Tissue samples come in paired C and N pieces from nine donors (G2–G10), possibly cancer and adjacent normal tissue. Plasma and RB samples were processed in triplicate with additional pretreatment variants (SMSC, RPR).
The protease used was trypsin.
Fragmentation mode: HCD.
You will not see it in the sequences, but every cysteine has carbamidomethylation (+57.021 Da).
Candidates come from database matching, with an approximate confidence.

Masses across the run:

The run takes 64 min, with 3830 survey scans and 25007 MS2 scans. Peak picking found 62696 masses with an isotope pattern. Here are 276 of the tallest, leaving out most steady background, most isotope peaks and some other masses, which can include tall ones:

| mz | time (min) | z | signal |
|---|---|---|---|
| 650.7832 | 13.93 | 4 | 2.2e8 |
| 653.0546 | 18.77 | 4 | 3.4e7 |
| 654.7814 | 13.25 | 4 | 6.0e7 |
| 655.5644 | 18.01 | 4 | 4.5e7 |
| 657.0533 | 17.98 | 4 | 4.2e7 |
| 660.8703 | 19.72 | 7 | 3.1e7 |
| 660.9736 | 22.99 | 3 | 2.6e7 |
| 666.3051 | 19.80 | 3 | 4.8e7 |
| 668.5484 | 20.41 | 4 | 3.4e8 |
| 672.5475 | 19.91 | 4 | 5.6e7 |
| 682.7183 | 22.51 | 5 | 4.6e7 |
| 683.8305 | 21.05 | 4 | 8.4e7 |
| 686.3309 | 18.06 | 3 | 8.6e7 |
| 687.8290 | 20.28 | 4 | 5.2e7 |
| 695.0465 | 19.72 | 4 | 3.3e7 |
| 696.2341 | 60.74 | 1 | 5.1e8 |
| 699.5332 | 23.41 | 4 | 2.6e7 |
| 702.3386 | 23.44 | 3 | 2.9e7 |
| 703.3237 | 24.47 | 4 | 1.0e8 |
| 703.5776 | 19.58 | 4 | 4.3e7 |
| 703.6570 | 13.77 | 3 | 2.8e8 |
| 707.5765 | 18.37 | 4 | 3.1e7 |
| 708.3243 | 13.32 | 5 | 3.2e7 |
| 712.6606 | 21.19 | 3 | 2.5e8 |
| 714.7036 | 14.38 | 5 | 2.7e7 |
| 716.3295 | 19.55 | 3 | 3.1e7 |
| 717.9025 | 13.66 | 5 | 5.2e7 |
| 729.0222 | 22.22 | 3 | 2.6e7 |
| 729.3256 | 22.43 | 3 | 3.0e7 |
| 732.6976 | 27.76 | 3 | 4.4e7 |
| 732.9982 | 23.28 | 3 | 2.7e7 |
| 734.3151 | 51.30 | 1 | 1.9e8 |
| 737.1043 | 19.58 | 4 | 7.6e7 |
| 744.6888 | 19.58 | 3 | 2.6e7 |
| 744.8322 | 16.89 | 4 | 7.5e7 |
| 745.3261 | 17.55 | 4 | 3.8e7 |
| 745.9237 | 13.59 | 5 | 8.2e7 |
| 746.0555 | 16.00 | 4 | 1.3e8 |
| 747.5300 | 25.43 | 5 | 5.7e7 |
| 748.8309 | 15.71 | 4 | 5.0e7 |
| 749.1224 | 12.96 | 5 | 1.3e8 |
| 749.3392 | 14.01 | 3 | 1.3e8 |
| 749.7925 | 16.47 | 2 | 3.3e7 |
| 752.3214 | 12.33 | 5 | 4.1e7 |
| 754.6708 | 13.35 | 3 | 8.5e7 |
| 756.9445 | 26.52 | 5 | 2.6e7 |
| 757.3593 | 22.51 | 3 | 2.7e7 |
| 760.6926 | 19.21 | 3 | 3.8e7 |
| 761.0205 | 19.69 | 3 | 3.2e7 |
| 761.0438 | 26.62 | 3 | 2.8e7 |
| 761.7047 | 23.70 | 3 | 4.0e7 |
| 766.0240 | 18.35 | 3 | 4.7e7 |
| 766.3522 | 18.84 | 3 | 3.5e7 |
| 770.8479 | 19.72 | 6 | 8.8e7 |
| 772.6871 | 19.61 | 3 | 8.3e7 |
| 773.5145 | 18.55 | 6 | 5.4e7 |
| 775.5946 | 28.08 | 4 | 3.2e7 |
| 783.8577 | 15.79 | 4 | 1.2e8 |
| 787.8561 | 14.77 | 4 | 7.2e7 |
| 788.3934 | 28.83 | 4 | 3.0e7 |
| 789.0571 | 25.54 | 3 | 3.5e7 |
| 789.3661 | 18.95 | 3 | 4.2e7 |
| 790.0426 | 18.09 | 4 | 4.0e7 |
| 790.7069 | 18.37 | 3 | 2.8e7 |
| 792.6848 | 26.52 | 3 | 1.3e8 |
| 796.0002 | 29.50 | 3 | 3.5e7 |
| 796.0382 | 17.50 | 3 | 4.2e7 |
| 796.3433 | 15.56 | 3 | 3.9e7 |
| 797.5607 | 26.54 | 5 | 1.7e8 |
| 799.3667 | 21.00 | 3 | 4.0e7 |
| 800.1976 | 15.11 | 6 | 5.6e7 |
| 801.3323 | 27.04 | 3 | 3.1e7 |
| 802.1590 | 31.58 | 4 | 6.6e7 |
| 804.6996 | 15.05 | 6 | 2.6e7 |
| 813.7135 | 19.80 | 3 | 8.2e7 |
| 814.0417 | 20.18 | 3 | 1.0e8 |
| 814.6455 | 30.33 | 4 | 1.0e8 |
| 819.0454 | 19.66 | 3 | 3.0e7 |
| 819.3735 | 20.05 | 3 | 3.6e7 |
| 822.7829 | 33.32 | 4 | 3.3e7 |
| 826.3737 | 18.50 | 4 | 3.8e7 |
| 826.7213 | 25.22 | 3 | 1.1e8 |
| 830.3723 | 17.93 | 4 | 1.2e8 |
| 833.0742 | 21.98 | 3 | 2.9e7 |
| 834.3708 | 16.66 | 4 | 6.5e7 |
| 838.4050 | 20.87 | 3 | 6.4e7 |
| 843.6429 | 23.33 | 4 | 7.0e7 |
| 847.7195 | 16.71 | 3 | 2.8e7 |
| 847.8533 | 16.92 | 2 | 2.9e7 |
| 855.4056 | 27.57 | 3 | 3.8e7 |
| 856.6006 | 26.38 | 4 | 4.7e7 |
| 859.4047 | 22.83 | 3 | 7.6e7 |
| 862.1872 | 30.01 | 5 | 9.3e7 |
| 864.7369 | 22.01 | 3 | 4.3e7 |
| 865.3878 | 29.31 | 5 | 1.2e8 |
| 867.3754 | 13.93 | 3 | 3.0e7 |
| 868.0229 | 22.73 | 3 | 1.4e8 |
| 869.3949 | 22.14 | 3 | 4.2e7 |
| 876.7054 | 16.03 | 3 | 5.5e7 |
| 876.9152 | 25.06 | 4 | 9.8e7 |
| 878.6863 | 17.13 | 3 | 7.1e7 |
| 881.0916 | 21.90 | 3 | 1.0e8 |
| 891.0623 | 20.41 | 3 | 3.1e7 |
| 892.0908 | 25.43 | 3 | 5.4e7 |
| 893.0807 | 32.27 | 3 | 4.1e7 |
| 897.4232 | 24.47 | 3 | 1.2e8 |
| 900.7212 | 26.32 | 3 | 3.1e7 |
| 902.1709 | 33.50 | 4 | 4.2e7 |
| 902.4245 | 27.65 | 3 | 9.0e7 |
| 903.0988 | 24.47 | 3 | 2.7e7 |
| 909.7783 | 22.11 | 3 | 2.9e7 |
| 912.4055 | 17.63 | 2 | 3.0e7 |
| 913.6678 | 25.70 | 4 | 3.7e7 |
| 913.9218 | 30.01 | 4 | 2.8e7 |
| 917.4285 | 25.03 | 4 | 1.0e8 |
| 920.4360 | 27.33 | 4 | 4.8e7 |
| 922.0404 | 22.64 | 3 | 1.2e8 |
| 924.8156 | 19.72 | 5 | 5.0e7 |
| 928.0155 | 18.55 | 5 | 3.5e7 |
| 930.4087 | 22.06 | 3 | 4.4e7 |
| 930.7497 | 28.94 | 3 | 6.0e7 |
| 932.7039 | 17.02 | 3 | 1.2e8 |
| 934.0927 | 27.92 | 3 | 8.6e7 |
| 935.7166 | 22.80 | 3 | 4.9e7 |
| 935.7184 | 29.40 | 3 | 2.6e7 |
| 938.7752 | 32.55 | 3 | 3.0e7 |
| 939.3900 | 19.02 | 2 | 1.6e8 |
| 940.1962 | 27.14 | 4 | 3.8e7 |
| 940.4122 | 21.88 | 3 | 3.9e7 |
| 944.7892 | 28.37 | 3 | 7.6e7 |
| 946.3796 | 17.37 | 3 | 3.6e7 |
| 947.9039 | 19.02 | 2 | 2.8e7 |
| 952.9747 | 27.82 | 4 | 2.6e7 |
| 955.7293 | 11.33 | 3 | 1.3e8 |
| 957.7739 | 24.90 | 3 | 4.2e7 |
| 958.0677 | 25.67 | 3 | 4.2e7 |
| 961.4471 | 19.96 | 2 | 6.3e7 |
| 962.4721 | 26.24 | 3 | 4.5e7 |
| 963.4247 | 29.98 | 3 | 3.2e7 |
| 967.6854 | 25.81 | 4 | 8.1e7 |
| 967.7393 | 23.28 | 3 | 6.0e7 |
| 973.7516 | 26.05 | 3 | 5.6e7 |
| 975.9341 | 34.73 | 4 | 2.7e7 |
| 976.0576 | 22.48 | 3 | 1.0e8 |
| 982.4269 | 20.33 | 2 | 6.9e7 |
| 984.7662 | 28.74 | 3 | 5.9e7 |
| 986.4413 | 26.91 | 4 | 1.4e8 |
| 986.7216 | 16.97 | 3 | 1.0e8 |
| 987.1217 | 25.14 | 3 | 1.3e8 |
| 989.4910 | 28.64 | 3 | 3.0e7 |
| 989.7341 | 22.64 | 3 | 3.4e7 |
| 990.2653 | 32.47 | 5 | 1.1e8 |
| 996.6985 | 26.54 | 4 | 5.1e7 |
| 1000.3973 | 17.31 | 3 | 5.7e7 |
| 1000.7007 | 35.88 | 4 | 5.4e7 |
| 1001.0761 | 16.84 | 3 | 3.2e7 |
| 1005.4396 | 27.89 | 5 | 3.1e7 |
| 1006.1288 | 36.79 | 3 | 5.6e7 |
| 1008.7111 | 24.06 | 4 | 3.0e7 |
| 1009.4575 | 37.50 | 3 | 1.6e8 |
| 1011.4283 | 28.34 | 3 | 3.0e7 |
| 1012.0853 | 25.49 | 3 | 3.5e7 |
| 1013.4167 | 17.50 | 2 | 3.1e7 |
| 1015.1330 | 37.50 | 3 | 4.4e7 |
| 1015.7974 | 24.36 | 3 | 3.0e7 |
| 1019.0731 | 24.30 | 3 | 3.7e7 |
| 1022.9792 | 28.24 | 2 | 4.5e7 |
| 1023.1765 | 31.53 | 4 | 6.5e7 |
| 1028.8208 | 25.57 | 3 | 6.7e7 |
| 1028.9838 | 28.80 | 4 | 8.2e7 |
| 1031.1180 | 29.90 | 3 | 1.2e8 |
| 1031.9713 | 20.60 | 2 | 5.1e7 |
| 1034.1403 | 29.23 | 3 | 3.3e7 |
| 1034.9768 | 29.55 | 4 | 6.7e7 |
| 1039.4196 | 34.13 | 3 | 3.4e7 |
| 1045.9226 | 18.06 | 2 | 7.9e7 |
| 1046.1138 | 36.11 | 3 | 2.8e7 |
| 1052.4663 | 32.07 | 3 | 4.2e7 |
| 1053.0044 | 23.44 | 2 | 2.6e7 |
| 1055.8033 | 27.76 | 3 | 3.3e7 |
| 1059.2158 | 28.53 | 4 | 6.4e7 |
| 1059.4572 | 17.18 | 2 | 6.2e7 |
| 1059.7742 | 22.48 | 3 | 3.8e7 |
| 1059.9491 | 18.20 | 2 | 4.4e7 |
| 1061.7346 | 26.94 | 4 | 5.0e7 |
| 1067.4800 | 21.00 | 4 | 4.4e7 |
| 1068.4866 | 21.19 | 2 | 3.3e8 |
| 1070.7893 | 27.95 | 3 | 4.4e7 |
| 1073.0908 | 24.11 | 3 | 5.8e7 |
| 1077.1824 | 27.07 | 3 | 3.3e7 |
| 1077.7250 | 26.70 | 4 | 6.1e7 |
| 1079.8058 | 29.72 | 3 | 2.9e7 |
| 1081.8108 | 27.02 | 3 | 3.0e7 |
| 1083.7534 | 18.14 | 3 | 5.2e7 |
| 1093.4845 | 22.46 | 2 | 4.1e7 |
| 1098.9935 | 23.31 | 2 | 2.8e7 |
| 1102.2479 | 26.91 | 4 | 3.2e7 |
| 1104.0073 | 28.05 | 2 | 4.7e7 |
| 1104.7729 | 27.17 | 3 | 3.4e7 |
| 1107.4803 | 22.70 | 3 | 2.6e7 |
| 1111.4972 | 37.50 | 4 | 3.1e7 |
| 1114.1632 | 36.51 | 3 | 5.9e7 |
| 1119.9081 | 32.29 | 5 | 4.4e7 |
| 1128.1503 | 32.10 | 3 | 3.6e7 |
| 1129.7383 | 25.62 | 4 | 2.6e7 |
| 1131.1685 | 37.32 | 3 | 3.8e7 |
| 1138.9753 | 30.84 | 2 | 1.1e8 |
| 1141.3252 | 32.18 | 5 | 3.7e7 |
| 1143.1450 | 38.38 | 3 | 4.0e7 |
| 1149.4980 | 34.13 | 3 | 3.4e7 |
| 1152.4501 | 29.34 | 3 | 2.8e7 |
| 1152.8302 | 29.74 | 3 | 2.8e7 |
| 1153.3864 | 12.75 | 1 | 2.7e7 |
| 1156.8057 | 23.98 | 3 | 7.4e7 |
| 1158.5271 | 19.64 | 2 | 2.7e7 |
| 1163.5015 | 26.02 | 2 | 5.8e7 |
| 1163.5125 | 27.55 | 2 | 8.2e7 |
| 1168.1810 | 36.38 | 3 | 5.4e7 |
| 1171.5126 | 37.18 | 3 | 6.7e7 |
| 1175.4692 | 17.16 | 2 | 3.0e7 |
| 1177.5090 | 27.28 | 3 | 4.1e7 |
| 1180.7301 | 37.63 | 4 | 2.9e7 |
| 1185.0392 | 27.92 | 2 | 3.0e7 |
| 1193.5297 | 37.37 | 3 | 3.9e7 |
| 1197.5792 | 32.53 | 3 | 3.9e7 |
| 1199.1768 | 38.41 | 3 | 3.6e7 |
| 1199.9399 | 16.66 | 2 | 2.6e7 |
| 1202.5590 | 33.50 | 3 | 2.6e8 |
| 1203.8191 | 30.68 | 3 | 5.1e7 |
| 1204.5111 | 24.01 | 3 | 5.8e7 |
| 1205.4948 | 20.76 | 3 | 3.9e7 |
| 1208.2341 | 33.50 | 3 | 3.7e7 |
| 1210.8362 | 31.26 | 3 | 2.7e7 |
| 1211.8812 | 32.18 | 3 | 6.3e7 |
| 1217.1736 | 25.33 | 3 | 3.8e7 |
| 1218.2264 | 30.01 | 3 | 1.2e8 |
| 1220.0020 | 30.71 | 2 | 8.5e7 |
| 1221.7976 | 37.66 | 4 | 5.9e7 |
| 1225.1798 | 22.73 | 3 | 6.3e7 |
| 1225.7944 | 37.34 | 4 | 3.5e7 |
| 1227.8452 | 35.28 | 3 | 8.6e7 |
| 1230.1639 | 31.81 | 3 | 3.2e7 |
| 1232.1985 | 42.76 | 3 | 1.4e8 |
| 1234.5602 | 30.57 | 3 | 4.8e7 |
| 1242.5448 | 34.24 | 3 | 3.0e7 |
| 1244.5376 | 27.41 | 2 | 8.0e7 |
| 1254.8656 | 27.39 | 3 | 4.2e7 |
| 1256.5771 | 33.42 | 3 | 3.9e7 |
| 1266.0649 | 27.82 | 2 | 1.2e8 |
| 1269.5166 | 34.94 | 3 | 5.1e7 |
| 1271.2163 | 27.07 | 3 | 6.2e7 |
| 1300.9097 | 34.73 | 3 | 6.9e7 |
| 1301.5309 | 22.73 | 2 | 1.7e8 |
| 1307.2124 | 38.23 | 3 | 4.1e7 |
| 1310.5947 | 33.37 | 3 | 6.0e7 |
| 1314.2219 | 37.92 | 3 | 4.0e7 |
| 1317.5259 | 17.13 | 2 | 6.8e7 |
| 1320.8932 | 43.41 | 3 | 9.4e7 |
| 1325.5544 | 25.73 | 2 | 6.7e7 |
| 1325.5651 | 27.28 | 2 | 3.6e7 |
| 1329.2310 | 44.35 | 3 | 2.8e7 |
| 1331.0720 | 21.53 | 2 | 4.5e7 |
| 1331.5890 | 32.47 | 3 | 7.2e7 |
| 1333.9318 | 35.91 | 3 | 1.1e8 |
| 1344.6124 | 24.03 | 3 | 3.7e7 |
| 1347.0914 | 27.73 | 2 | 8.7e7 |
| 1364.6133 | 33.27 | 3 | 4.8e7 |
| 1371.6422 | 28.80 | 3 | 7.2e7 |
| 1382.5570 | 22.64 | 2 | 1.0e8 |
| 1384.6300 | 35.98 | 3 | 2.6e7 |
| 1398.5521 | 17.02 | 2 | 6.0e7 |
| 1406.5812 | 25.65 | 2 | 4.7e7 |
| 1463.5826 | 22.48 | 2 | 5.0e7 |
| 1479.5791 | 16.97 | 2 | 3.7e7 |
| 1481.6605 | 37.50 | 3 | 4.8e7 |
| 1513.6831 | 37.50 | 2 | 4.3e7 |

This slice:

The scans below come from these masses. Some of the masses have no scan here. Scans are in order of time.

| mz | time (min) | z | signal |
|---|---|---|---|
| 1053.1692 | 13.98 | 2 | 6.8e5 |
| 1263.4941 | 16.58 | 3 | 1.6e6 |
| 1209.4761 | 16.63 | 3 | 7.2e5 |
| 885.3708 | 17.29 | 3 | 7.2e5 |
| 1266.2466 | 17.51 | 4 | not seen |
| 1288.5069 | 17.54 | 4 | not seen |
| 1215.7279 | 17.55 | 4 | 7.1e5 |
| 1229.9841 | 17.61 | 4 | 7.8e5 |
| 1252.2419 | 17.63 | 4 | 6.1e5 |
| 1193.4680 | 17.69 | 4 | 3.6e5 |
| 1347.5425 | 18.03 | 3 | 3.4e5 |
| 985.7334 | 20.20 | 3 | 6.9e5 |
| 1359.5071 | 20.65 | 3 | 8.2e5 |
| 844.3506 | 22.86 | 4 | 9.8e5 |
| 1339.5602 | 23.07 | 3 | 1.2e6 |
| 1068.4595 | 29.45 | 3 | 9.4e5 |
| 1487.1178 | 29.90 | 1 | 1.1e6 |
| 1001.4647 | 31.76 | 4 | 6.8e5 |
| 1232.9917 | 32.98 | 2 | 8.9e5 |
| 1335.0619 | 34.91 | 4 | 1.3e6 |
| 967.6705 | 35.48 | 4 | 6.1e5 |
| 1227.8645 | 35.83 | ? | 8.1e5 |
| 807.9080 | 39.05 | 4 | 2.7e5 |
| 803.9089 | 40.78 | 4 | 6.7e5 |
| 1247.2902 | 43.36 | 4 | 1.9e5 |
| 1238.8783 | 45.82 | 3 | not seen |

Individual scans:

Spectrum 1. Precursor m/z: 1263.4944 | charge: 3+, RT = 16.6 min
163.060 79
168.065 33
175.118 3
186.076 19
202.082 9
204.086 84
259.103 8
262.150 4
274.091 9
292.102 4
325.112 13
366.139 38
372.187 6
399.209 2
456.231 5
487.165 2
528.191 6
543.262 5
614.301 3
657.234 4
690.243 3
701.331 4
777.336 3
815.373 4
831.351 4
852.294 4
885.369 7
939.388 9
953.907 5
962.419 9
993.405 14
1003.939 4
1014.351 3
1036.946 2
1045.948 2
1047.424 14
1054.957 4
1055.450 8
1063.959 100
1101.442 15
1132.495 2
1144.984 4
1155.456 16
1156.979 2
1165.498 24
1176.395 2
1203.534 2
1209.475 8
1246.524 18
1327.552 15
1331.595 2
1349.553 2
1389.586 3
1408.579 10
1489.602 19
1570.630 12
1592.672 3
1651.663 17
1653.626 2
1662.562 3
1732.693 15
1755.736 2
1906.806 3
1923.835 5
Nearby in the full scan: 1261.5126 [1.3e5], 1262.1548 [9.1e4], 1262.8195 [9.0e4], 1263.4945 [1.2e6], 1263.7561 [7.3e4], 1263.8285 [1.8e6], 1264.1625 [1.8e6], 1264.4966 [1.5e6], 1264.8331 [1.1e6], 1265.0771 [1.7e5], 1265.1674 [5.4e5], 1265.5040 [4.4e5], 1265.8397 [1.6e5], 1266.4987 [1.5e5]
Fragment annotation: 175.12 -> y1 +R | 262.15 -> y2 +S | 399.21 -> y3 +H | 456.23 -> y4 +G | 543.26 -> y5 +S | 614.30 -> y6 +A | 701.33 -> y7 +S | 815.37 -> y8 +N | 1389.59 -> y13 | 202.08 -> b2 +NS | 259.10 -> b3 +G | 372.19 -> b4 +L | 1732.69 -> b17-NH3 | 168.07 -> HexNAc-2H2O | 186.08 -> HexNAc-H2O | 204.09 -> HexNAc | 366.14 -> HexHexNAc | 528.19 -> Hex2HexNAc | 777.34 -> Y2 3+ | 831.35 -> Y3 3+ | 885.37 -> Y4 3+ | 939.39 -> Y5 3+ | 962.42 -> Y0 2+ | 1063.96 -> Y1 2+ | 1165.50 -> Y2 2+ | 1246.52 -> Y3 2+ | 1327.55 -> Y4 2+ | 1408.58 -> Y5 2+ | 1923.84 -> Y0
Leading candidate: NSGLYTCQANNSASGHSR, glycosylated (about 1865 Da of glycan, composition uncertain) (0.90)

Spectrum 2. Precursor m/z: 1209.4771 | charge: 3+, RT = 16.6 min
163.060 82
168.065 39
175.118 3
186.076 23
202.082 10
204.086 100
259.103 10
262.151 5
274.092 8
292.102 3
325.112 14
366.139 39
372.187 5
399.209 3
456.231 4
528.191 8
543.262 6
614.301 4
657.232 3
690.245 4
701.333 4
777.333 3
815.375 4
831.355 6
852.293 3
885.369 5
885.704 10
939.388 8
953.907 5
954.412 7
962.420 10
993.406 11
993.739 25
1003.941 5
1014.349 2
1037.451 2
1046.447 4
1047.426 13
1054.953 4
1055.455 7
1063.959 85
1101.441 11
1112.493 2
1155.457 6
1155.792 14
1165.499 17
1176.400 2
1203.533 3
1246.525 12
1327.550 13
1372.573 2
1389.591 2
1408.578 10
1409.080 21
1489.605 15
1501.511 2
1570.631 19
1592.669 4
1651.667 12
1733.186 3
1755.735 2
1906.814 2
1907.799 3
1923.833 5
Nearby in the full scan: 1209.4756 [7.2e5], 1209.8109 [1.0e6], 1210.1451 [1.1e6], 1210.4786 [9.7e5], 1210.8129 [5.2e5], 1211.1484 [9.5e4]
Fragment annotation: 175.12 -> y1 +R | 262.15 -> y2 +S | 399.21 -> y3 +H | 456.23 -> y4 +G | 543.26 -> y5 +S | 614.30 -> y6 +A | 701.33 -> y7 +S | 815.38 -> y8 +N | 1389.59 -> y13 | 202.08 -> b2 +NS | 259.10 -> b3 +G | 372.19 -> b4 +L | 1372.57 -> y13-NH3 | 168.07 -> HexNAc-2H2O | 186.08 -> HexNAc-H2O | 204.09 -> HexNAc | 366.14 -> HexHexNAc | 528.19 -> Hex2HexNAc | 777.33 -> Y2 3+ | 831.36 -> Y3 3+ | 885.37 -> Y4 3+ | 939.39 -> Y5 3+ | 962.42 -> Y0 2+ | 1063.96 -> Y1 2+ | 1165.50 -> Y2 2+ | 1246.53 -> Y3 2+ | 1327.55 -> Y4 2+ | 1408.58 -> Y5 2+ | 1923.83 -> Y0 | 885.70 -> Y4 3+ 13C | 1409.08 -> Y5 2+ 13C
Leading candidate: NSGLYTCQANNSASGHSR plus an N-glycan near 1703 Da; its composition is open (0.90)

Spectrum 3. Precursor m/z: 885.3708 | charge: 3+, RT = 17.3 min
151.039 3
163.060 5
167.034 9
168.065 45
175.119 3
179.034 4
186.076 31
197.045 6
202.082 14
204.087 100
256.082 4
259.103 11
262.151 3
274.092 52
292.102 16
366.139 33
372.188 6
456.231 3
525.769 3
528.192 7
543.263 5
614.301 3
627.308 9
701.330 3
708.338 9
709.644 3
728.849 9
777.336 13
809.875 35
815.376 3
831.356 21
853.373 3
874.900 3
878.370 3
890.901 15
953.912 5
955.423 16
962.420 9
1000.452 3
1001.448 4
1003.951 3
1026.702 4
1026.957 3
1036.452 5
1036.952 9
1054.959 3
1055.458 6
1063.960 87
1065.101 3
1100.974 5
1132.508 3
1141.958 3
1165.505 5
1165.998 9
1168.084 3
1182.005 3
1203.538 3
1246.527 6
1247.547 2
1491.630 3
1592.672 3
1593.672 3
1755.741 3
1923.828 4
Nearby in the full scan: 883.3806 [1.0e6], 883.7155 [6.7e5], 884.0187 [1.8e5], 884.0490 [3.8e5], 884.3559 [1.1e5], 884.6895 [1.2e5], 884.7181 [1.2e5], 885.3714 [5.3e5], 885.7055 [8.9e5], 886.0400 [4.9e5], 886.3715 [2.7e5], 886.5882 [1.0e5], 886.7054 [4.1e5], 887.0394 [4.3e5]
Fragment annotation: 175.12 -> y1 +R | 262.15 -> y2 +S | 456.23 -> y4 +GH | 543.26 -> y5 +S | 614.30 -> y6 +A | 701.33 -> y7 +S | 815.38 -> y8 +N | 1000.45 -> y10 +AN | 202.08 -> b2 +NS | 259.10 -> b3 +G | 372.19 -> b4 +L | 853.37 -> y16-NH3 2+ | 168.07 -> HexNAc-2H2O | 186.08 -> HexNAc-H2O | 204.09 -> HexNAc | 366.14 -> HexHexNAc | 528.19 -> Hex2HexNAc | 709.64 -> Y1 3+ | 777.34 -> Y2 3+ | 831.36 -> Y3 3+ | 962.42 -> Y0 2+ | 1063.96 -> Y1 2+ | 1165.51 -> Y2 2+ | 1246.53 -> Y3 2+ | 1923.83 -> Y0 | 1166.00 -> Y2 2+ 13C
Leading candidate: NSGLYTCQANNSASGHSR plus an N-glycan near 730 Da; its composition is open (0.90)

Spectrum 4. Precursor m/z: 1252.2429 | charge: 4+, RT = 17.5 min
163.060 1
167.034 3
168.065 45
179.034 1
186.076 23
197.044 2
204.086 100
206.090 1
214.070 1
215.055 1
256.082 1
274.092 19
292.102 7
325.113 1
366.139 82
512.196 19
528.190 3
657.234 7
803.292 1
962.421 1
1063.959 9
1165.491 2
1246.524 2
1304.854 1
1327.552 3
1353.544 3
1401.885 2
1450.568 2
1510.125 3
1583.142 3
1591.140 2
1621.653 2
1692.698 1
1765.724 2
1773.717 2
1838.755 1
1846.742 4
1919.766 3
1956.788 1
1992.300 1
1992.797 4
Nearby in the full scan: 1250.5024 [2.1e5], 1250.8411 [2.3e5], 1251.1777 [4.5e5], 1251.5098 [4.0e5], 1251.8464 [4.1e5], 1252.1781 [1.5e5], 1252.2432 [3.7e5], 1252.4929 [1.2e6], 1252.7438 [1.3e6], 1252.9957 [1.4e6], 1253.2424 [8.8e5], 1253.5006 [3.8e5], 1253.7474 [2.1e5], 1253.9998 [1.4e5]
Fragment annotation: none made
Leading candidate: not identified

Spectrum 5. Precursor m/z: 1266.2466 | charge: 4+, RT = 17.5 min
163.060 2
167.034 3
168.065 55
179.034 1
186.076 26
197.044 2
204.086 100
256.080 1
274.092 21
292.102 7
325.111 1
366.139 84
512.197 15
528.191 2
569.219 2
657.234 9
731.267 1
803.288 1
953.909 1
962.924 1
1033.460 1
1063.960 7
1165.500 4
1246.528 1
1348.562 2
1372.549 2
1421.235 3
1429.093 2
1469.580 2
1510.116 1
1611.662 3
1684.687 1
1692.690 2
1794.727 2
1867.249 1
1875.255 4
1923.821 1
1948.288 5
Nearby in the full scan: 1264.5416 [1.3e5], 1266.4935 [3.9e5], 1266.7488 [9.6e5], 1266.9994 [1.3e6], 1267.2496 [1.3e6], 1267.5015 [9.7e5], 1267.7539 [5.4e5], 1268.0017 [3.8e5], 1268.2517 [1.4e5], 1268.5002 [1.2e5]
Fragment annotation: none made
Leading candidate: no confident match

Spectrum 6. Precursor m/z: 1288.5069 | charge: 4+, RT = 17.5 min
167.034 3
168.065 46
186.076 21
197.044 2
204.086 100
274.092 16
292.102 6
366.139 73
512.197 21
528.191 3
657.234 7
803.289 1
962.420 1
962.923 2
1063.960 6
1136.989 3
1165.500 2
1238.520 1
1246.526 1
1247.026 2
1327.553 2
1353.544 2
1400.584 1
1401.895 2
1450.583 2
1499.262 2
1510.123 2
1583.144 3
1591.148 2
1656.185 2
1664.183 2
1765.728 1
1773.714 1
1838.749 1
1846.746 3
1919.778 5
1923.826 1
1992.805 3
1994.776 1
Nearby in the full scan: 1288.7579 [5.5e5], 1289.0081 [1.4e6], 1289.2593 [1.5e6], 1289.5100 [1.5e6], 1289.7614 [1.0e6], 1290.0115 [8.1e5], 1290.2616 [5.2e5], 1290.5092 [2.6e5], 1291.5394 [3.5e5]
Fragment annotation: none made
Leading candidate: unidentified

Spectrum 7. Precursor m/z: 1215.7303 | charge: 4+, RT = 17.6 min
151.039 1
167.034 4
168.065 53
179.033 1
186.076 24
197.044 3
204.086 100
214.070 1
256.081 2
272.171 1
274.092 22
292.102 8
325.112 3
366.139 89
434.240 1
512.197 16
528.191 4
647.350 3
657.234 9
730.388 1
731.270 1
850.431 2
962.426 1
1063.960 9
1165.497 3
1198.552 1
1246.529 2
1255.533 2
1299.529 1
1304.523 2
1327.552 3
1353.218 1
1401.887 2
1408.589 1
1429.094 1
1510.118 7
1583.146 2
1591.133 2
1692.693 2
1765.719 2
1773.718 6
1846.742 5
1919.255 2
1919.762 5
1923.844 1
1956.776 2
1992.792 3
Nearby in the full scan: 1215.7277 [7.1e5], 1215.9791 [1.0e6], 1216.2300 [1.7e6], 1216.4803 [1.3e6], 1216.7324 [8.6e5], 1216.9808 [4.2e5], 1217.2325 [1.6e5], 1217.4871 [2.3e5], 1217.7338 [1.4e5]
Fragment annotation: none made
Leading candidate: no peptide assigned

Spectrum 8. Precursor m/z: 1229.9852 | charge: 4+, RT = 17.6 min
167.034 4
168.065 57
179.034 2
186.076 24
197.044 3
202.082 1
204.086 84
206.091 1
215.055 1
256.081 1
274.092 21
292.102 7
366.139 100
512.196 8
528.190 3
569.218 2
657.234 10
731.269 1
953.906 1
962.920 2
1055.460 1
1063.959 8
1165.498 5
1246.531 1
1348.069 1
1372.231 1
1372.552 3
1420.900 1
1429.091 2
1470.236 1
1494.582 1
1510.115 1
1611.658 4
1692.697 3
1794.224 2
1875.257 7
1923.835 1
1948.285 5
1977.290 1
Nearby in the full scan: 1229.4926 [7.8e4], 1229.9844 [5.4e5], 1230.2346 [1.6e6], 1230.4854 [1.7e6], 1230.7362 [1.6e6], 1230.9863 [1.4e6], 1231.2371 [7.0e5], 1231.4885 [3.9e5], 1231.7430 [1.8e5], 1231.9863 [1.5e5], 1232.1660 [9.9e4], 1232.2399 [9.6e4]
Fragment annotation: none made
Leading candidate: none found

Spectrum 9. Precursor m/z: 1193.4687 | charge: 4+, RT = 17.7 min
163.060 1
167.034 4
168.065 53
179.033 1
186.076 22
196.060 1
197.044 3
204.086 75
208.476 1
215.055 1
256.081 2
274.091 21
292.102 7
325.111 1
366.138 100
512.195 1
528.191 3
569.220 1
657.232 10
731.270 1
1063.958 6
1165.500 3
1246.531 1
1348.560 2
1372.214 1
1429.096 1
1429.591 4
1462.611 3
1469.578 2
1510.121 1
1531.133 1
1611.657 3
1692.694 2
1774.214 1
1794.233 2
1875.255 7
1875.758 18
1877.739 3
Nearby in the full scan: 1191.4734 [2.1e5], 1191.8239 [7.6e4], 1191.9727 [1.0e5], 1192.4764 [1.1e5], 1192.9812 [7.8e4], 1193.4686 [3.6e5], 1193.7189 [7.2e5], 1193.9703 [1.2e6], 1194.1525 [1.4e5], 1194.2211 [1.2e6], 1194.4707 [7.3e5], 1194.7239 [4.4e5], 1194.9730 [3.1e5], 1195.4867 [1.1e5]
Fragment annotation: none made
Leading candidate: no confident match

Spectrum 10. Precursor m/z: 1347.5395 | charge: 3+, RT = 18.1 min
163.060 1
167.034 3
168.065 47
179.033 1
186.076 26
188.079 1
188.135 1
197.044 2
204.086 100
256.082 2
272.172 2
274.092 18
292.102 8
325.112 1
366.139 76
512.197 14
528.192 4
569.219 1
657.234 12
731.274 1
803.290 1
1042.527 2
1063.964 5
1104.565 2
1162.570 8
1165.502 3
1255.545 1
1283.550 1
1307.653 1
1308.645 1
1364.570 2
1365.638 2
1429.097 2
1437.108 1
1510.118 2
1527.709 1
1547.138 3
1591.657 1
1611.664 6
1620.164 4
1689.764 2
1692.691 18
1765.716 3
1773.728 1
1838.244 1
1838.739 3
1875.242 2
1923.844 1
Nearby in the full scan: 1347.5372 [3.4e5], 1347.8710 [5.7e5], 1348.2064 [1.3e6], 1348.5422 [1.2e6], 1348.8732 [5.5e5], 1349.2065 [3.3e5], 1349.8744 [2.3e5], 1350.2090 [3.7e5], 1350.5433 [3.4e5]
Fragment annotation: none made
Leading candidate: unknown

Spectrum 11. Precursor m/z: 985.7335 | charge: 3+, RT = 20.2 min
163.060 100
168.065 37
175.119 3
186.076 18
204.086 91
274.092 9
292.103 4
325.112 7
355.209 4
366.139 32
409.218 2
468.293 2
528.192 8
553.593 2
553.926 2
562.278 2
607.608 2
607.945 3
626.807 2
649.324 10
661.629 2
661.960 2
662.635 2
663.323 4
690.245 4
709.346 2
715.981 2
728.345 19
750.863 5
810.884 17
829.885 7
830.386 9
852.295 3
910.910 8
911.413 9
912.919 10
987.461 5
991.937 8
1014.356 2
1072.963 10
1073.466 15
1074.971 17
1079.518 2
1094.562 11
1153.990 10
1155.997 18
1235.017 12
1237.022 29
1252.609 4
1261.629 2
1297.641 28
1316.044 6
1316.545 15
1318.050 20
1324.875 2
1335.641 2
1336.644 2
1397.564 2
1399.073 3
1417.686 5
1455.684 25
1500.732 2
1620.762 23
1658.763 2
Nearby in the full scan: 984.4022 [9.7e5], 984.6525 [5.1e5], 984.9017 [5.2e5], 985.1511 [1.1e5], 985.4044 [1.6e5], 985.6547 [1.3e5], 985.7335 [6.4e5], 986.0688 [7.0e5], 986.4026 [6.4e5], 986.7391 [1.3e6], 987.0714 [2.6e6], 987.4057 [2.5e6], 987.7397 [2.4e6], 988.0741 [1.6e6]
Fragment annotation: 175.12 -> y1 +R | 409.22 -> y3 +SF | 168.07 -> HexNAc-2H2O | 186.08 -> HexNAc-H2O | 204.09 -> HexNAc | 366.14 -> HexHexNAc | 528.19 -> Hex2HexNAc | 553.59 -> Y2 3+ | 607.61 -> Y3 3+ | 626.81 -> Y0 2+ | 661.63 -> Y4 3+ | 728.35 -> Y1 2+ | 829.89 -> Y2 2+ | 910.91 -> Y3 2+ | 991.94 -> Y4 2+ | 1072.96 -> Y5 2+ | 1252.61 -> Y0 | 1455.68 -> Y1 | 1658.76 -> Y2 | 553.93 -> Y2 3+ 13C | 607.95 -> Y3 3+ 13C | 661.96 -> Y4 3+ 13C | 830.39 -> Y2 2+ 13C | 911.41 -> Y3 2+ 13C | 1073.47 -> Y5 2+ 13C
Leading candidate: SYHNQTISFR with an N-glycan of about 1703 Da, composition not settled (0.90)

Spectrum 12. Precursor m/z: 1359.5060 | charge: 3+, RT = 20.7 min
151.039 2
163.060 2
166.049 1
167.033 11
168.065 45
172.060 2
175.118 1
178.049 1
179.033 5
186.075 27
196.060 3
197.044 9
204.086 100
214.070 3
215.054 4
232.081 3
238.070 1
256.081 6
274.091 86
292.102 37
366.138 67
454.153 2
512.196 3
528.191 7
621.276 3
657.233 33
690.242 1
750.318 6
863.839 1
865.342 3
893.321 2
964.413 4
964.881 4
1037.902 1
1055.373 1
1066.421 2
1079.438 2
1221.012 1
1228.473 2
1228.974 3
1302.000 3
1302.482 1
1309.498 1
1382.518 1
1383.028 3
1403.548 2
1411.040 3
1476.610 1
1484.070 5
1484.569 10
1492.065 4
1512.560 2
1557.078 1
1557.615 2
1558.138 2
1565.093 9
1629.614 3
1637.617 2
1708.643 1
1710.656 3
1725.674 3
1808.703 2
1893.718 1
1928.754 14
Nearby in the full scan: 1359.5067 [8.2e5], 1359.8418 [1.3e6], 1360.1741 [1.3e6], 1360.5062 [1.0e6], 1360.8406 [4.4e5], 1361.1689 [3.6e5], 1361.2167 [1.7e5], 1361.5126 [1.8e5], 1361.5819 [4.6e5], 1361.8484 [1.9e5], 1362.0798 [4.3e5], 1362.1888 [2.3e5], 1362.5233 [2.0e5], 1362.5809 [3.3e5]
Fragment annotation: 175.12 -> y1 +R | 621.28 -> y6 | 750.32 -> y7 +E | 865.34 -> y8 +D | 964.41 -> y9 +V | 1079.44 -> y10 +D | 1512.56 -> y14 | 168.07 -> HexNAc-2H2O | 186.08 -> HexNAc-H2O | 204.09 -> HexNAc | 274.09 -> NeuAc-H2O | 292.10 -> NeuAc | 366.14 -> HexHexNAc | 512.20 -> HexHexNAcFuc | 528.19 -> Hex2HexNAc | 657.23 -> HexHexNAcNeuAc | 964.88 -> Y1 2+ | 1037.90 -> Y1+Fuc 2+ | 1066.42 -> Y2 2+ | 1228.47 -> Y4 2+ | 1309.50 -> Y5 2+ | 1725.67 -> Y0 | 1928.75 -> Y1 | 1228.97 -> Y4 2+ 13C
Leading candidate: VN(HexNAc4Hex5Fuc1NeuAc2)GSCEDVDECATGGR (0.90)

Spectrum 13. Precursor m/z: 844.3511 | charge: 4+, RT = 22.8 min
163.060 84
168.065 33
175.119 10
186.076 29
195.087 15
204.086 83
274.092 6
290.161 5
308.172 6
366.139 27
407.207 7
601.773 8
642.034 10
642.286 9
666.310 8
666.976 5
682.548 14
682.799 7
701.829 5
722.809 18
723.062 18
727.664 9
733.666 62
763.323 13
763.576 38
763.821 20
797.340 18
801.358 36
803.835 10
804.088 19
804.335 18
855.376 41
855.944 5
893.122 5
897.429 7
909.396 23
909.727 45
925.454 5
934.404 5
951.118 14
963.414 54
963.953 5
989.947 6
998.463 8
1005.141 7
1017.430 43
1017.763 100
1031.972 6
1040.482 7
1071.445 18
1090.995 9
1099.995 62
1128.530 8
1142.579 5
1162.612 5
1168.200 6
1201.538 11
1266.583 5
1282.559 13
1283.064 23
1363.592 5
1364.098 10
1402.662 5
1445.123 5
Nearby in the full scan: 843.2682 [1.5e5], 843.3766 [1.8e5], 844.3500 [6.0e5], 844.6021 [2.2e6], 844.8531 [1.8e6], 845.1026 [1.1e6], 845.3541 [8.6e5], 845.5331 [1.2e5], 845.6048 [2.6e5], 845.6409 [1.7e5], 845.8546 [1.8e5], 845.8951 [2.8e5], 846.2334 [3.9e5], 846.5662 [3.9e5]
Fragment annotation: 175.12 -> y1 +R | 407.21 -> y3 +TM | 925.45 -> y8 | 195.09 -> b2 +HG | 308.17 -> b3 +L | 797.34 -> b8 | 934.40 -> b9 +H | 290.16 -> b3-H2O | 168.07 -> HexNAc-2H2O | 186.08 -> HexNAc-H2O | 204.09 -> HexNAc | 366.14 -> HexHexNAc | 722.81 -> Y5 4+ | 733.67 -> Y1 3+ | 801.36 -> Y2 3+ | 855.38 -> Y3 3+ | 909.40 -> Y4 3+ | 963.41 -> Y5 3+ | 998.46 -> Y0 2+ | 1100.00 -> Y1 2+ | 1201.54 -> Y2 2+ | 1282.56 -> Y3 2+ | 1363.59 -> Y4 2+ | 723.06 -> Y5 4+ 13C | 909.73 -> Y4 3+ 13C | 1283.06 -> Y3 2+ 13C | 1364.10 -> Y4 2+ 13C
Leading candidate: HGLESASDHHGNFSITMR plus an N-glycan near 1378 Da; its composition is open (0.90)

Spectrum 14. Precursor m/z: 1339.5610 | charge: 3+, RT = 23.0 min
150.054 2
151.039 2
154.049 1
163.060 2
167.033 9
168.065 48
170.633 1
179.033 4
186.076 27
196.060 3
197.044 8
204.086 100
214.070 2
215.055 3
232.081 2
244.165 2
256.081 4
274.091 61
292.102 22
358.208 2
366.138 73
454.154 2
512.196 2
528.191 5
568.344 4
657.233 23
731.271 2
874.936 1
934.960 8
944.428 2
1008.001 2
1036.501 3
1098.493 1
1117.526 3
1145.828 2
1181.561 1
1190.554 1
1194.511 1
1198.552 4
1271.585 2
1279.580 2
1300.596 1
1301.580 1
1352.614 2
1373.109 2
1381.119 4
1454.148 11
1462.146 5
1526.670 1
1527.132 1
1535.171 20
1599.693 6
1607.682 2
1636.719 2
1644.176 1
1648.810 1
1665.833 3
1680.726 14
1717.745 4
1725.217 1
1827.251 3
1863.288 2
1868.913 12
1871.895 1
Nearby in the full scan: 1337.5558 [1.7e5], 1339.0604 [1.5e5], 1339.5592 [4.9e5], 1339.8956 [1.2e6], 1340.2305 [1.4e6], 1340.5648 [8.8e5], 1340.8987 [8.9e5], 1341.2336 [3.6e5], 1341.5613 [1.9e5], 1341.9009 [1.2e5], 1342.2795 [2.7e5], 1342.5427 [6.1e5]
Fragment annotation: 244.17 -> y2 +PK | 358.21 -> y3 +N | 568.34 -> y5 +PI | 1181.56 -> y10 | 1098.49 -> b10 | 168.07 -> HexNAc-2H2O | 186.08 -> HexNAc-H2O | 204.09 -> HexNAc | 274.09 -> NeuAc-H2O | 292.10 -> NeuAc | 366.14 -> HexHexNAc | 512.20 -> HexHexNAcFuc | 528.19 -> Hex2HexNAc | 657.23 -> HexHexNAcNeuAc | 934.96 -> Y1 2+ | 1008.00 -> Y1+Fuc 2+ | 1036.50 -> Y2 2+ | 1117.53 -> Y3 2+ | 1198.55 -> Y4 2+ | 1279.58 -> Y5 2+ | 1665.83 -> Y0 | 1868.91 -> Y1
Leading candidate: VTGLN(HexNAc4Hex5Fuc1NeuAc2)CTTNHPINPK (0.90)

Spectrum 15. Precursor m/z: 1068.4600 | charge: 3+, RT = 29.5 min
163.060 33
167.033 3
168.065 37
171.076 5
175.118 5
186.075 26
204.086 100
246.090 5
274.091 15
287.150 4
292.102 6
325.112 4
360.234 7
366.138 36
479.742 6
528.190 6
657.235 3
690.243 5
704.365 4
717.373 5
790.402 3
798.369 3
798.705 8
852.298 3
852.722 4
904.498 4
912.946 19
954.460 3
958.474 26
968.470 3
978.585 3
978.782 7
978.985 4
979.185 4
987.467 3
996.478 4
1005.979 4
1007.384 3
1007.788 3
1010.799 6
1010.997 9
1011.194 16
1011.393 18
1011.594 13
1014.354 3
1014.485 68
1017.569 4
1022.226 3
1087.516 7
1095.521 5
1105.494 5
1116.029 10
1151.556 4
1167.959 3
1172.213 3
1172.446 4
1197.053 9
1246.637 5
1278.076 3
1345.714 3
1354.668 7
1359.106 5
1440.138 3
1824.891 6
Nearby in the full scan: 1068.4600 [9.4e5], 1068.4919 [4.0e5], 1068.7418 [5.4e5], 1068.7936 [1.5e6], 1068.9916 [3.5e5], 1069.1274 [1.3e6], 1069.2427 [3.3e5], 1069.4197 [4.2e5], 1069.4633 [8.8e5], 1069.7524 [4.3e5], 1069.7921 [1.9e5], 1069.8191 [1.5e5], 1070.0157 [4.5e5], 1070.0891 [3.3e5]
Fragment annotation: 360.23 -> y3 +GRK | 704.37 -> y6 +TQD | 904.50 -> y8 +TV | 1017.57 -> y9 +L | 1246.64 -> y11 +ND | 1345.71 -> y12 +V | 790.40 -> y14 2+ +SF | 246.09 -> b2 +NM | 168.07 -> HexNAc-2H2O | 186.08 -> HexNAc-H2O | 204.09 -> HexNAc | 366.14 -> HexHexNAc | 528.19 -> Hex2HexNAc | 798.37 -> Y3 3+ | 912.95 -> Y0 2+ | 1014.49 -> Y1 2+ | 1116.03 -> Y2 2+ | 1197.05 -> Y3 2+ | 1278.08 -> Y4 2+ | 1359.11 -> Y5 2+ | 1824.89 -> Y0 | 798.71 -> Y3 3+ 13C
Leading candidate: NMSFVNDLTVTQDGRK, glycosylated (about 1378 Da of glycan, composition uncertain) (0.90)

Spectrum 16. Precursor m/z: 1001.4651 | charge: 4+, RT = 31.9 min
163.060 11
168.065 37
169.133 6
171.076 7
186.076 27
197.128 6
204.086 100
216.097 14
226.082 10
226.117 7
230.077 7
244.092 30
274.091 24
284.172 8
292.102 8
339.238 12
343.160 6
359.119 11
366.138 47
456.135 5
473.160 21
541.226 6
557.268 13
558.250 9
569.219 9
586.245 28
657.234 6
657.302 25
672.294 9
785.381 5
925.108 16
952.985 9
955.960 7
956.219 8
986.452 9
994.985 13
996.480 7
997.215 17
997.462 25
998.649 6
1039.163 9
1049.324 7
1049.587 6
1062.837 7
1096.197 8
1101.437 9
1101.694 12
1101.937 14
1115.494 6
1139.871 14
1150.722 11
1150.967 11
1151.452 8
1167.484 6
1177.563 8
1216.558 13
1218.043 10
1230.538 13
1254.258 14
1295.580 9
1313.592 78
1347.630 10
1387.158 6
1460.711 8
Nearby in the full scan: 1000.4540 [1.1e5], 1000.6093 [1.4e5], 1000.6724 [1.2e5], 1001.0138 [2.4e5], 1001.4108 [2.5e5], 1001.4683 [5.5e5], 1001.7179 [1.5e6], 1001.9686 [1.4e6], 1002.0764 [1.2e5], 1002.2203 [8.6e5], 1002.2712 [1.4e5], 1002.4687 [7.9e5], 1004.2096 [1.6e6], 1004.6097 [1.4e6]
Fragment annotation: 284.17 -> y2 +HK | 557.27 -> y5 +SGE | 672.29 -> y6 +D | 785.38 -> y7 +L | 986.45 -> y9 +SN | 1115.49 -> y10 +E | 558.25 -> y10 2+ | 1313.59 -> y12 +PT | 657.30 -> y12 2+ | 1218.04 -> y22 2+ | 1387.16 -> y25 2+ +PLK | 925.11 -> y25 3+ | 1096.20 -> y30 3+ | 1139.87 -> y31 3+ +M | 1177.56 -> y32 3+ +I | 244.09 -> b2 +NE | 359.12 -> b3 +D | 473.16 -> b4 +N | 586.25 -> b5 +I | 1230.54 -> b11 | 1295.58 -> y12-H2O | 226.08 -> b2-H2O | 456.14 -> b4-NH3 | 569.22 -> b5-NH3 | 216.10 -> a2 | 997.22 -> precursor-NH3 4+ | 169.13 -> int VP-CO | 197.13 -> int VP | 226.12 -> int PQ | 230.08 -> int DN | 339.24 -> int PLK | 343.16 -> int DNI | 997.46 -> precursor-NH3 4+ 13C
Leading candidate: NEDNIMTAQNVPLKPQTSGYTCNIPTESNLDSGEHK (0.90)

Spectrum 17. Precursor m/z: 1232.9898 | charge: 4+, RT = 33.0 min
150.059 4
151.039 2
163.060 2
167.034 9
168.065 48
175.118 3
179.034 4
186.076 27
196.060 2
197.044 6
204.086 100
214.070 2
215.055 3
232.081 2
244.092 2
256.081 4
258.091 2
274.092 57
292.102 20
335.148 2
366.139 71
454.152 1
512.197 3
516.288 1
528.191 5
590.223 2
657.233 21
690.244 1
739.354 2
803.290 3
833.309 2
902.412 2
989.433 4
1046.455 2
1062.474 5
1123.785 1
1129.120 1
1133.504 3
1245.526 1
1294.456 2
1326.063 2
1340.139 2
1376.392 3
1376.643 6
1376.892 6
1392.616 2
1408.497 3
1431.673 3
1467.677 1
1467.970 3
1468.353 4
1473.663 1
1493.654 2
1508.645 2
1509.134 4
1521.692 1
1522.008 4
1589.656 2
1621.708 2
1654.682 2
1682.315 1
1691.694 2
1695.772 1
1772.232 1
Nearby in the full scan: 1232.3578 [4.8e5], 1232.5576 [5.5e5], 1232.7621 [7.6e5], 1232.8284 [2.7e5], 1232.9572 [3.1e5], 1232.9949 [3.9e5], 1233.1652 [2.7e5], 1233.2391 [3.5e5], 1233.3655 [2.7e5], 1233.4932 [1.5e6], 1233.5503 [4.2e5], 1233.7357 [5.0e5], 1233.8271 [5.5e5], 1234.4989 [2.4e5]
Fragment annotation: none made
Leading candidate: no reliable match

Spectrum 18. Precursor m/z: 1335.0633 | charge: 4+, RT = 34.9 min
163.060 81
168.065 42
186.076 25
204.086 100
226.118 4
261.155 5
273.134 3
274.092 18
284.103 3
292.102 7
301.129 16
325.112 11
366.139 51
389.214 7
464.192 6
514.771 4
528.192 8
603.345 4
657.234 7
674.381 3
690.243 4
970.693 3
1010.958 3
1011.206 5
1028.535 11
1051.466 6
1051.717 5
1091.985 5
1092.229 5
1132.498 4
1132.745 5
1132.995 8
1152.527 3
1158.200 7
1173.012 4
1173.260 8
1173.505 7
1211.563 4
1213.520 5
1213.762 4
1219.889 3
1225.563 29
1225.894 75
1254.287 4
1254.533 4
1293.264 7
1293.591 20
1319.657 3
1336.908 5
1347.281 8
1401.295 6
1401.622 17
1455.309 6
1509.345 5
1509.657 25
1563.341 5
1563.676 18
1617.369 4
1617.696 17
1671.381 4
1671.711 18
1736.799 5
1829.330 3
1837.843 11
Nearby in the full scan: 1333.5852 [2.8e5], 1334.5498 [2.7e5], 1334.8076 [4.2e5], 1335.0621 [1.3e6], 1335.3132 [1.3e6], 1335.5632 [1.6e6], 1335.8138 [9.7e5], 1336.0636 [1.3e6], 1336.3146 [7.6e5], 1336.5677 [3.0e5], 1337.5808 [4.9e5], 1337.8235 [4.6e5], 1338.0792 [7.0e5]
Fragment annotation: 261.16 -> y2 +NK | 389.21 -> y4 +GA | 603.35 -> y6 +TL | 674.38 -> y7 +A | 1028.54 -> y10 +PQE | 514.77 -> y10 2+ | 1319.66 -> y13 +YGA | 301.13 -> b2 +YH | 464.19 -> b3 +Y | 1051.47 -> b8 | 1213.52 -> b21-H2O 2+ | 273.13 -> a2 | 168.07 -> HexNAc-2H2O | 186.08 -> HexNAc-H2O | 204.09 -> HexNAc | 366.14 -> HexHexNAc | 528.19 -> Hex2HexNAc | 1225.56 -> Y1 3+ | 1347.28 -> Y3 3+ | 1401.30 -> Y4 3+ | 1455.31 -> Y5 3+ | 1837.84 -> Y1 2+ | 226.12 -> int PQ | 1225.89 -> Y1 3+ 13C | 1401.62 -> Y4 3+ 13C
Leading candidate: YHYNCSLLDGTQLFTSHDYGAPQEATLGANK plus an N-glycan near 1865 Da; its composition is open, taking the precursor as the M+1 isotope peak (0.90)

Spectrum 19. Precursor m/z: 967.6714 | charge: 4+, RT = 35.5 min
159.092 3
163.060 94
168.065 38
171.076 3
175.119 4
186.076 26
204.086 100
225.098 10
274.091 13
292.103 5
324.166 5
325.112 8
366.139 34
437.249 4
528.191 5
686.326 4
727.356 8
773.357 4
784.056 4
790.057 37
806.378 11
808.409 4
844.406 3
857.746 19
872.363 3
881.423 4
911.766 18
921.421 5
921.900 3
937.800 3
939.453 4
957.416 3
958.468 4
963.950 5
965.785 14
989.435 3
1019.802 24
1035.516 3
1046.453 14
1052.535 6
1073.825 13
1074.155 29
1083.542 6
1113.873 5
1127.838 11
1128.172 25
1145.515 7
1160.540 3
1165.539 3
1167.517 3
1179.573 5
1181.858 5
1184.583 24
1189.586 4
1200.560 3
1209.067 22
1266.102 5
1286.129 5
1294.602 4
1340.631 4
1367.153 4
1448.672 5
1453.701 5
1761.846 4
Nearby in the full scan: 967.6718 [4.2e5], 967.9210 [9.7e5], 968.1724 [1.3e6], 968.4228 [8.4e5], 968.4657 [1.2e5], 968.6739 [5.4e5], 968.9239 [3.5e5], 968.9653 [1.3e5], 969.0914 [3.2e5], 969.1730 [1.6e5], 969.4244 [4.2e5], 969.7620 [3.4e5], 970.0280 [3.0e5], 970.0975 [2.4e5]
Fragment annotation: 225.10 -> b2 +HS | 324.17 -> b3 +V | 437.25 -> b4 +L | 808.41 -> b7 +WNA | 939.45 -> b8 +M | 1052.54 -> b9 +I | 1189.59 -> b10 +H | 1035.52 -> b9-NH3 | 168.07 -> HexNAc-2H2O | 186.08 -> HexNAc-H2O | 204.09 -> HexNAc | 366.14 -> HexHexNAc | 528.19 -> Hex2HexNAc | 790.06 -> Y1 3+ | 857.75 -> Y2 3+ | 911.77 -> Y3 3+ | 965.79 -> Y4 3+ | 1019.80 -> Y5 3+ | 1184.58 -> Y1 2+ | 1286.13 -> Y2 2+ | 1367.15 -> Y3 2+ | 159.09 -> imm W
Leading candidate: HSVLWNAMIHPLCNMTLK, glycosylated (about 1703 Da of glycan, composition uncertain) (0.90)

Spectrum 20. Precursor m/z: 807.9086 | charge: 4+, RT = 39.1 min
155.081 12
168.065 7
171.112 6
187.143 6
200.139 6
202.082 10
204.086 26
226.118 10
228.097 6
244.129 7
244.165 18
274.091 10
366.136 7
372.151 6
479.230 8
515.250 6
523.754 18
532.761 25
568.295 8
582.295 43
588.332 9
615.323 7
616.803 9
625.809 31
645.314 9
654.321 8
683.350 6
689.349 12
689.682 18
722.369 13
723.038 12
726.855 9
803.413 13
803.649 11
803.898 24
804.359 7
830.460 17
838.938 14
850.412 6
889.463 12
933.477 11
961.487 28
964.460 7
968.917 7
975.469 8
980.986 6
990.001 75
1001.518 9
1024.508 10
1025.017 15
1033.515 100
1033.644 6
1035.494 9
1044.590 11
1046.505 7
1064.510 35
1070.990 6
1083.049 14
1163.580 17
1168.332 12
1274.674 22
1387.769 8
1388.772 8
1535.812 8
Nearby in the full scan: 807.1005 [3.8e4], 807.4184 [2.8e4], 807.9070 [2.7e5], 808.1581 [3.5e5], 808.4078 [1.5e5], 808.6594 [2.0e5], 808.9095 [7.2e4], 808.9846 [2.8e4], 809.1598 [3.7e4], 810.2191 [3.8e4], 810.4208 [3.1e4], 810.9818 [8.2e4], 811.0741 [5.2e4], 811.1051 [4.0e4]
Fragment annotation: 244.17 -> y2 +PK | 588.33 -> y5 +TDK | 830.46 -> y7 +IE | 1044.59 -> y9 +TI | 1274.67 -> y11 +TE | 1387.77 -> y12 +I | 838.94 -> y15 2+ +AAM(ox) | 889.46 -> y16 2+ +T | 961.49 -> y18 2+ +GS | 990.00 -> y19 2+ +G | 1033.52 -> y20 2+ +S | 689.35 -> y20 3+ | 1083.05 -> y21 2+ +V | 722.37 -> y21 3+ | 200.14 -> b2 +KA | 615.32 -> b7 | 1064.51 -> b12 | 532.76 -> b12 2+ | 1163.58 -> b13 +V | 582.30 -> b13 2+ | 625.81 -> b14 2+ +S | 654.32 -> b15 2+ +G | 980.99 -> y19-H2O 2+ | 1001.52 -> y20-CH4SO 2+ | 1024.51 -> y20-H2O 2+ | 975.47 -> b11-H2O | 1046.51 -> b12-H2O | 523.75 -> b12-H2O 2+ | 616.80 -> b14-H2O 2+ | 645.31 -> b15-H2O 2+ | 803.65 -> precursor-NH3 4+ | 155.08 -> int PG | 171.11 -> int AV | 202.08 -> int SGG | 226.12 -> int APG | 244.13 -> int DK | 689.68 -> y20 3+ 13C | 803.90 -> precursor-NH3 4+ 13C | 1025.02 -> y20-H2O 2+ 13C | 1388.77 -> y12 13C
Leading candidate: KAPGFGGFGSSAVSGGSTAAM(ox)ITETIIETDKPK (0.90)

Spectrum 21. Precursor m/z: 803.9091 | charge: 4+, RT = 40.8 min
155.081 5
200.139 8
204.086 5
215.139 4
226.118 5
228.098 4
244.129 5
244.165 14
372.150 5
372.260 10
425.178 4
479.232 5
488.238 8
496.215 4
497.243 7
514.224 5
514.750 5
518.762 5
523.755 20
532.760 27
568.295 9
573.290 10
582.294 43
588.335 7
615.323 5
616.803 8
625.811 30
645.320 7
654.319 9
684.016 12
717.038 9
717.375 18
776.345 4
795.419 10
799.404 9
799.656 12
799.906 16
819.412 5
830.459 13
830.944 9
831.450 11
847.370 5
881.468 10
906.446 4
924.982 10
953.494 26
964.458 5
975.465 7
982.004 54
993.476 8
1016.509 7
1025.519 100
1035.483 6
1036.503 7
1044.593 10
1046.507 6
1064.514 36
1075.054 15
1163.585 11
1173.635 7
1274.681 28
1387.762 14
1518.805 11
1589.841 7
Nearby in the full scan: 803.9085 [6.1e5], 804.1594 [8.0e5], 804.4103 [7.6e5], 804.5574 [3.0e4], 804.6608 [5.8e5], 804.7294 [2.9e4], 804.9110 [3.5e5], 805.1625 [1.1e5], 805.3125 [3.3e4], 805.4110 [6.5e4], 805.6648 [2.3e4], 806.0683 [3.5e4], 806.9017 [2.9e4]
Against scan 20, the neutral mass is about 16.00 Da lighter. Recurring here: that scan's b14 2+, b15 2+, y2, y5, y7, y9, y11 and y12. Shifted by that mass, divided by the ion's charge: scan 20's y15 2+ to 830.94, y16 2+ to 881.47, y18 2+ to 953.49, y19 2+ to 982.00, y20 2+ to 1025.52.
Fragment annotation: 244.17 -> y2 +PK | 372.26 -> y3 +K | 588.34 -> y5 +TD | 717.38 -> y6 +E | 830.46 -> y7 +I | 1044.59 -> y9 +TI | 1173.64 -> y10 +E | 1274.68 -> y11 +T | 1387.76 -> y12 +I | 1518.81 -> y13 +M | 1589.84 -> y14 +A | 795.42 -> y14 2+ | 830.94 -> y15 2+ +A | 881.47 -> y16 2+ +T | 924.98 -> y17 2+ +S | 953.49 -> y18 2+ +G | 982.00 -> y19 2+ +G | 1025.52 -> y20 2+ +S | 684.02 -> y20 3+ | 1075.05 -> y21 2+ +V | 717.04 -> y21 3+ | 200.14 -> b2 +KA | 615.32 -> b7 | 819.41 -> b9 +FG | 906.45 -> b10 +S | 993.48 -> b11 +S | 497.24 -> b11 2+ | 1064.51 -> b12 +A | 532.76 -> b12 2+ | 1163.59 -> b13 +V | 582.29 -> b13 2+ | 625.81 -> b14 2+ +S | 654.32 -> b15 2+ +G | 1016.51 -> y20-H2O 2+ | 975.47 -> b11-H2O | 488.24 -> b11-H2O 2+ | 1046.51 -> b12-H2O | 523.76 -> b12-H2O 2+ | 573.29 -> b13-H2O 2+ | 616.80 -> b14-H2O 2+ | 645.32 -> b15-H2O 2+ | 799.40 -> precursor-H2O 4+ | 799.66 -> precursor-NH3 4+ | 155.08 -> int PG | 215.14 -> int IT | 226.12 -> int APG | 244.13 -> int DK | 799.91 -> precursor-NH3 4+ 13C | 831.45 -> y15 2+ 13C
Leading candidate: KAPGFGGFGSSAVSGGSTAAMITETIIETDKPK (0.99)

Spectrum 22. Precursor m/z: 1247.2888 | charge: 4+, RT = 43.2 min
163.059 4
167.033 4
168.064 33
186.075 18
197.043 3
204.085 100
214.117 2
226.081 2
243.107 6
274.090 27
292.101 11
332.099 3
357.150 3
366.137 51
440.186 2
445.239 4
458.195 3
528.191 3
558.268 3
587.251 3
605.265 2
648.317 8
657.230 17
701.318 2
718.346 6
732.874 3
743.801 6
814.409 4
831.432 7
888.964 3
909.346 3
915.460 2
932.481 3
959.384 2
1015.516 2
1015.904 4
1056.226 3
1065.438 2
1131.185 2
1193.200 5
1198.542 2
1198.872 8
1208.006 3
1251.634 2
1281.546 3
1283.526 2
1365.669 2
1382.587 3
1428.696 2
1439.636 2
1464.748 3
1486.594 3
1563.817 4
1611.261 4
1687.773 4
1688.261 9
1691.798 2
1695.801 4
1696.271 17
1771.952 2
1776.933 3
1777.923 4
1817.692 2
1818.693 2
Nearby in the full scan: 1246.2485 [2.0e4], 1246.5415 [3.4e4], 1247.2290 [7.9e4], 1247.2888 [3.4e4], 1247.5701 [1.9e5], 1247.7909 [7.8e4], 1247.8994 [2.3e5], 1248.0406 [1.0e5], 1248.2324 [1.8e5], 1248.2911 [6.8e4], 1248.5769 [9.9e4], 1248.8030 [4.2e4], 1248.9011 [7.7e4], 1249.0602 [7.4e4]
Fragment annotation: none made
Leading candidate: no confident match

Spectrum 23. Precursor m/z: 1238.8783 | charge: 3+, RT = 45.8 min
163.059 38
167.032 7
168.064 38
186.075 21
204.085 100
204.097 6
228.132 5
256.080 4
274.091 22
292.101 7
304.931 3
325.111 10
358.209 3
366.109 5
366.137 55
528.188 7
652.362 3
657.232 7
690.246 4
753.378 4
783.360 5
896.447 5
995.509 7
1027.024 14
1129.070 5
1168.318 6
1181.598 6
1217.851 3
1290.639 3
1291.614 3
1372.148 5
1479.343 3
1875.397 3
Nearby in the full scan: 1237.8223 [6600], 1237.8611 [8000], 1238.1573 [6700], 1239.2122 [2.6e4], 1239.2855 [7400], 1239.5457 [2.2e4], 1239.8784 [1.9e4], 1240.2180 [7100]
Fragment annotation: 358.21 -> y4 | 783.36 -> y7 +DYF | 896.45 -> y8 +L | 995.51 -> y9 +V | 1181.60 -> y10 +W | 228.13 -> b2 +LN | 652.36 -> b6-NH3 | 168.06 -> HexNAc-2H2O | 186.08 -> HexNAc-H2O | 204.09 -> HexNAc | 366.14 -> HexHexNAc | 528.19 -> Hex2HexNAc | 1027.02 -> Y1 2+ | 1290.64 -> Y4 2+
Leading candidate: LNITNIWVLDYFGGPK carrying about 1865 Da of N-glycan of unsettled composition (0.90)

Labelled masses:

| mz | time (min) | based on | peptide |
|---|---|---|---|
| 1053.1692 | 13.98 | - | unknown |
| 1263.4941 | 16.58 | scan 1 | NSGLYTCQANNSASGHSR carrying about 1865 Da of N-glycan of unsettled composition |
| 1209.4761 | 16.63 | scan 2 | NSGLYTCQANNSASGHSR carrying about 1703 Da of N-glycan of unsettled composition |
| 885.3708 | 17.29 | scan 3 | NSGLYTCQANNSASGHSR carrying about 730 Da of N-glycan of unsettled composition |
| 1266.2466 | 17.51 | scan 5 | unknown |
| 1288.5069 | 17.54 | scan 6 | unknown |
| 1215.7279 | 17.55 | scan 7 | unknown |
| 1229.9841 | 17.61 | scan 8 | unknown |
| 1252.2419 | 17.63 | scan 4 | unknown |
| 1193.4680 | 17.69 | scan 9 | unknown |
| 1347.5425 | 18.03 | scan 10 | unknown |
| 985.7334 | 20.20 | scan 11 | SYHNQTISFR plus an N-glycan near 1703 Da; its composition is open |
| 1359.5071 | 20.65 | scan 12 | VN(HexNAc4Hex5Fuc1NeuAc2)GSCEDVDECATGGR |
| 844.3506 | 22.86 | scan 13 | HGLESASDHHGNFSITMR, glycosylated (about 1378 Da of glycan, composition uncertain) |
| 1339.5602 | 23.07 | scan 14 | VTGLN(HexNAc4Hex5Fuc1NeuAc2)CTTNHPINPK |
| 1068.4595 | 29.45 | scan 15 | NMSFVNDLTVTQDGRK with an N-glycan of about 1378 Da, composition not settled |
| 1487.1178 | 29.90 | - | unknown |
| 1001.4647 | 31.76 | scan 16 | NEDNIMTAQNVPLKPQTSGYTCNIPTESNLDSGEHK |
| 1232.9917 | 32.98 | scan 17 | unknown |
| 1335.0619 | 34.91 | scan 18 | YHYNCSLLDGTQLFTSHDYGAPQEATLGANK plus an N-glycan near 1865 Da; its composition is open, taking the precursor as the M+1 isotope peak |
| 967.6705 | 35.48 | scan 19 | HSVLWNAMIHPLCNMTLK carrying about 1703 Da of N-glycan of unsettled composition |
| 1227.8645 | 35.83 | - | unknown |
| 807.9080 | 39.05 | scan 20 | KAPGFGGFGSSAVSGGSTAAM(ox)ITETIIETDKPK |
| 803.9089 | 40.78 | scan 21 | KAPGFGGFGSSAVSGGSTAAMITETIIETDKPK |
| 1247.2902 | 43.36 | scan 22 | unknown |
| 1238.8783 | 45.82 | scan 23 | LNITNIWVLDYFGGPK, glycosylated (about 1865 Da of glycan, composition uncertain) |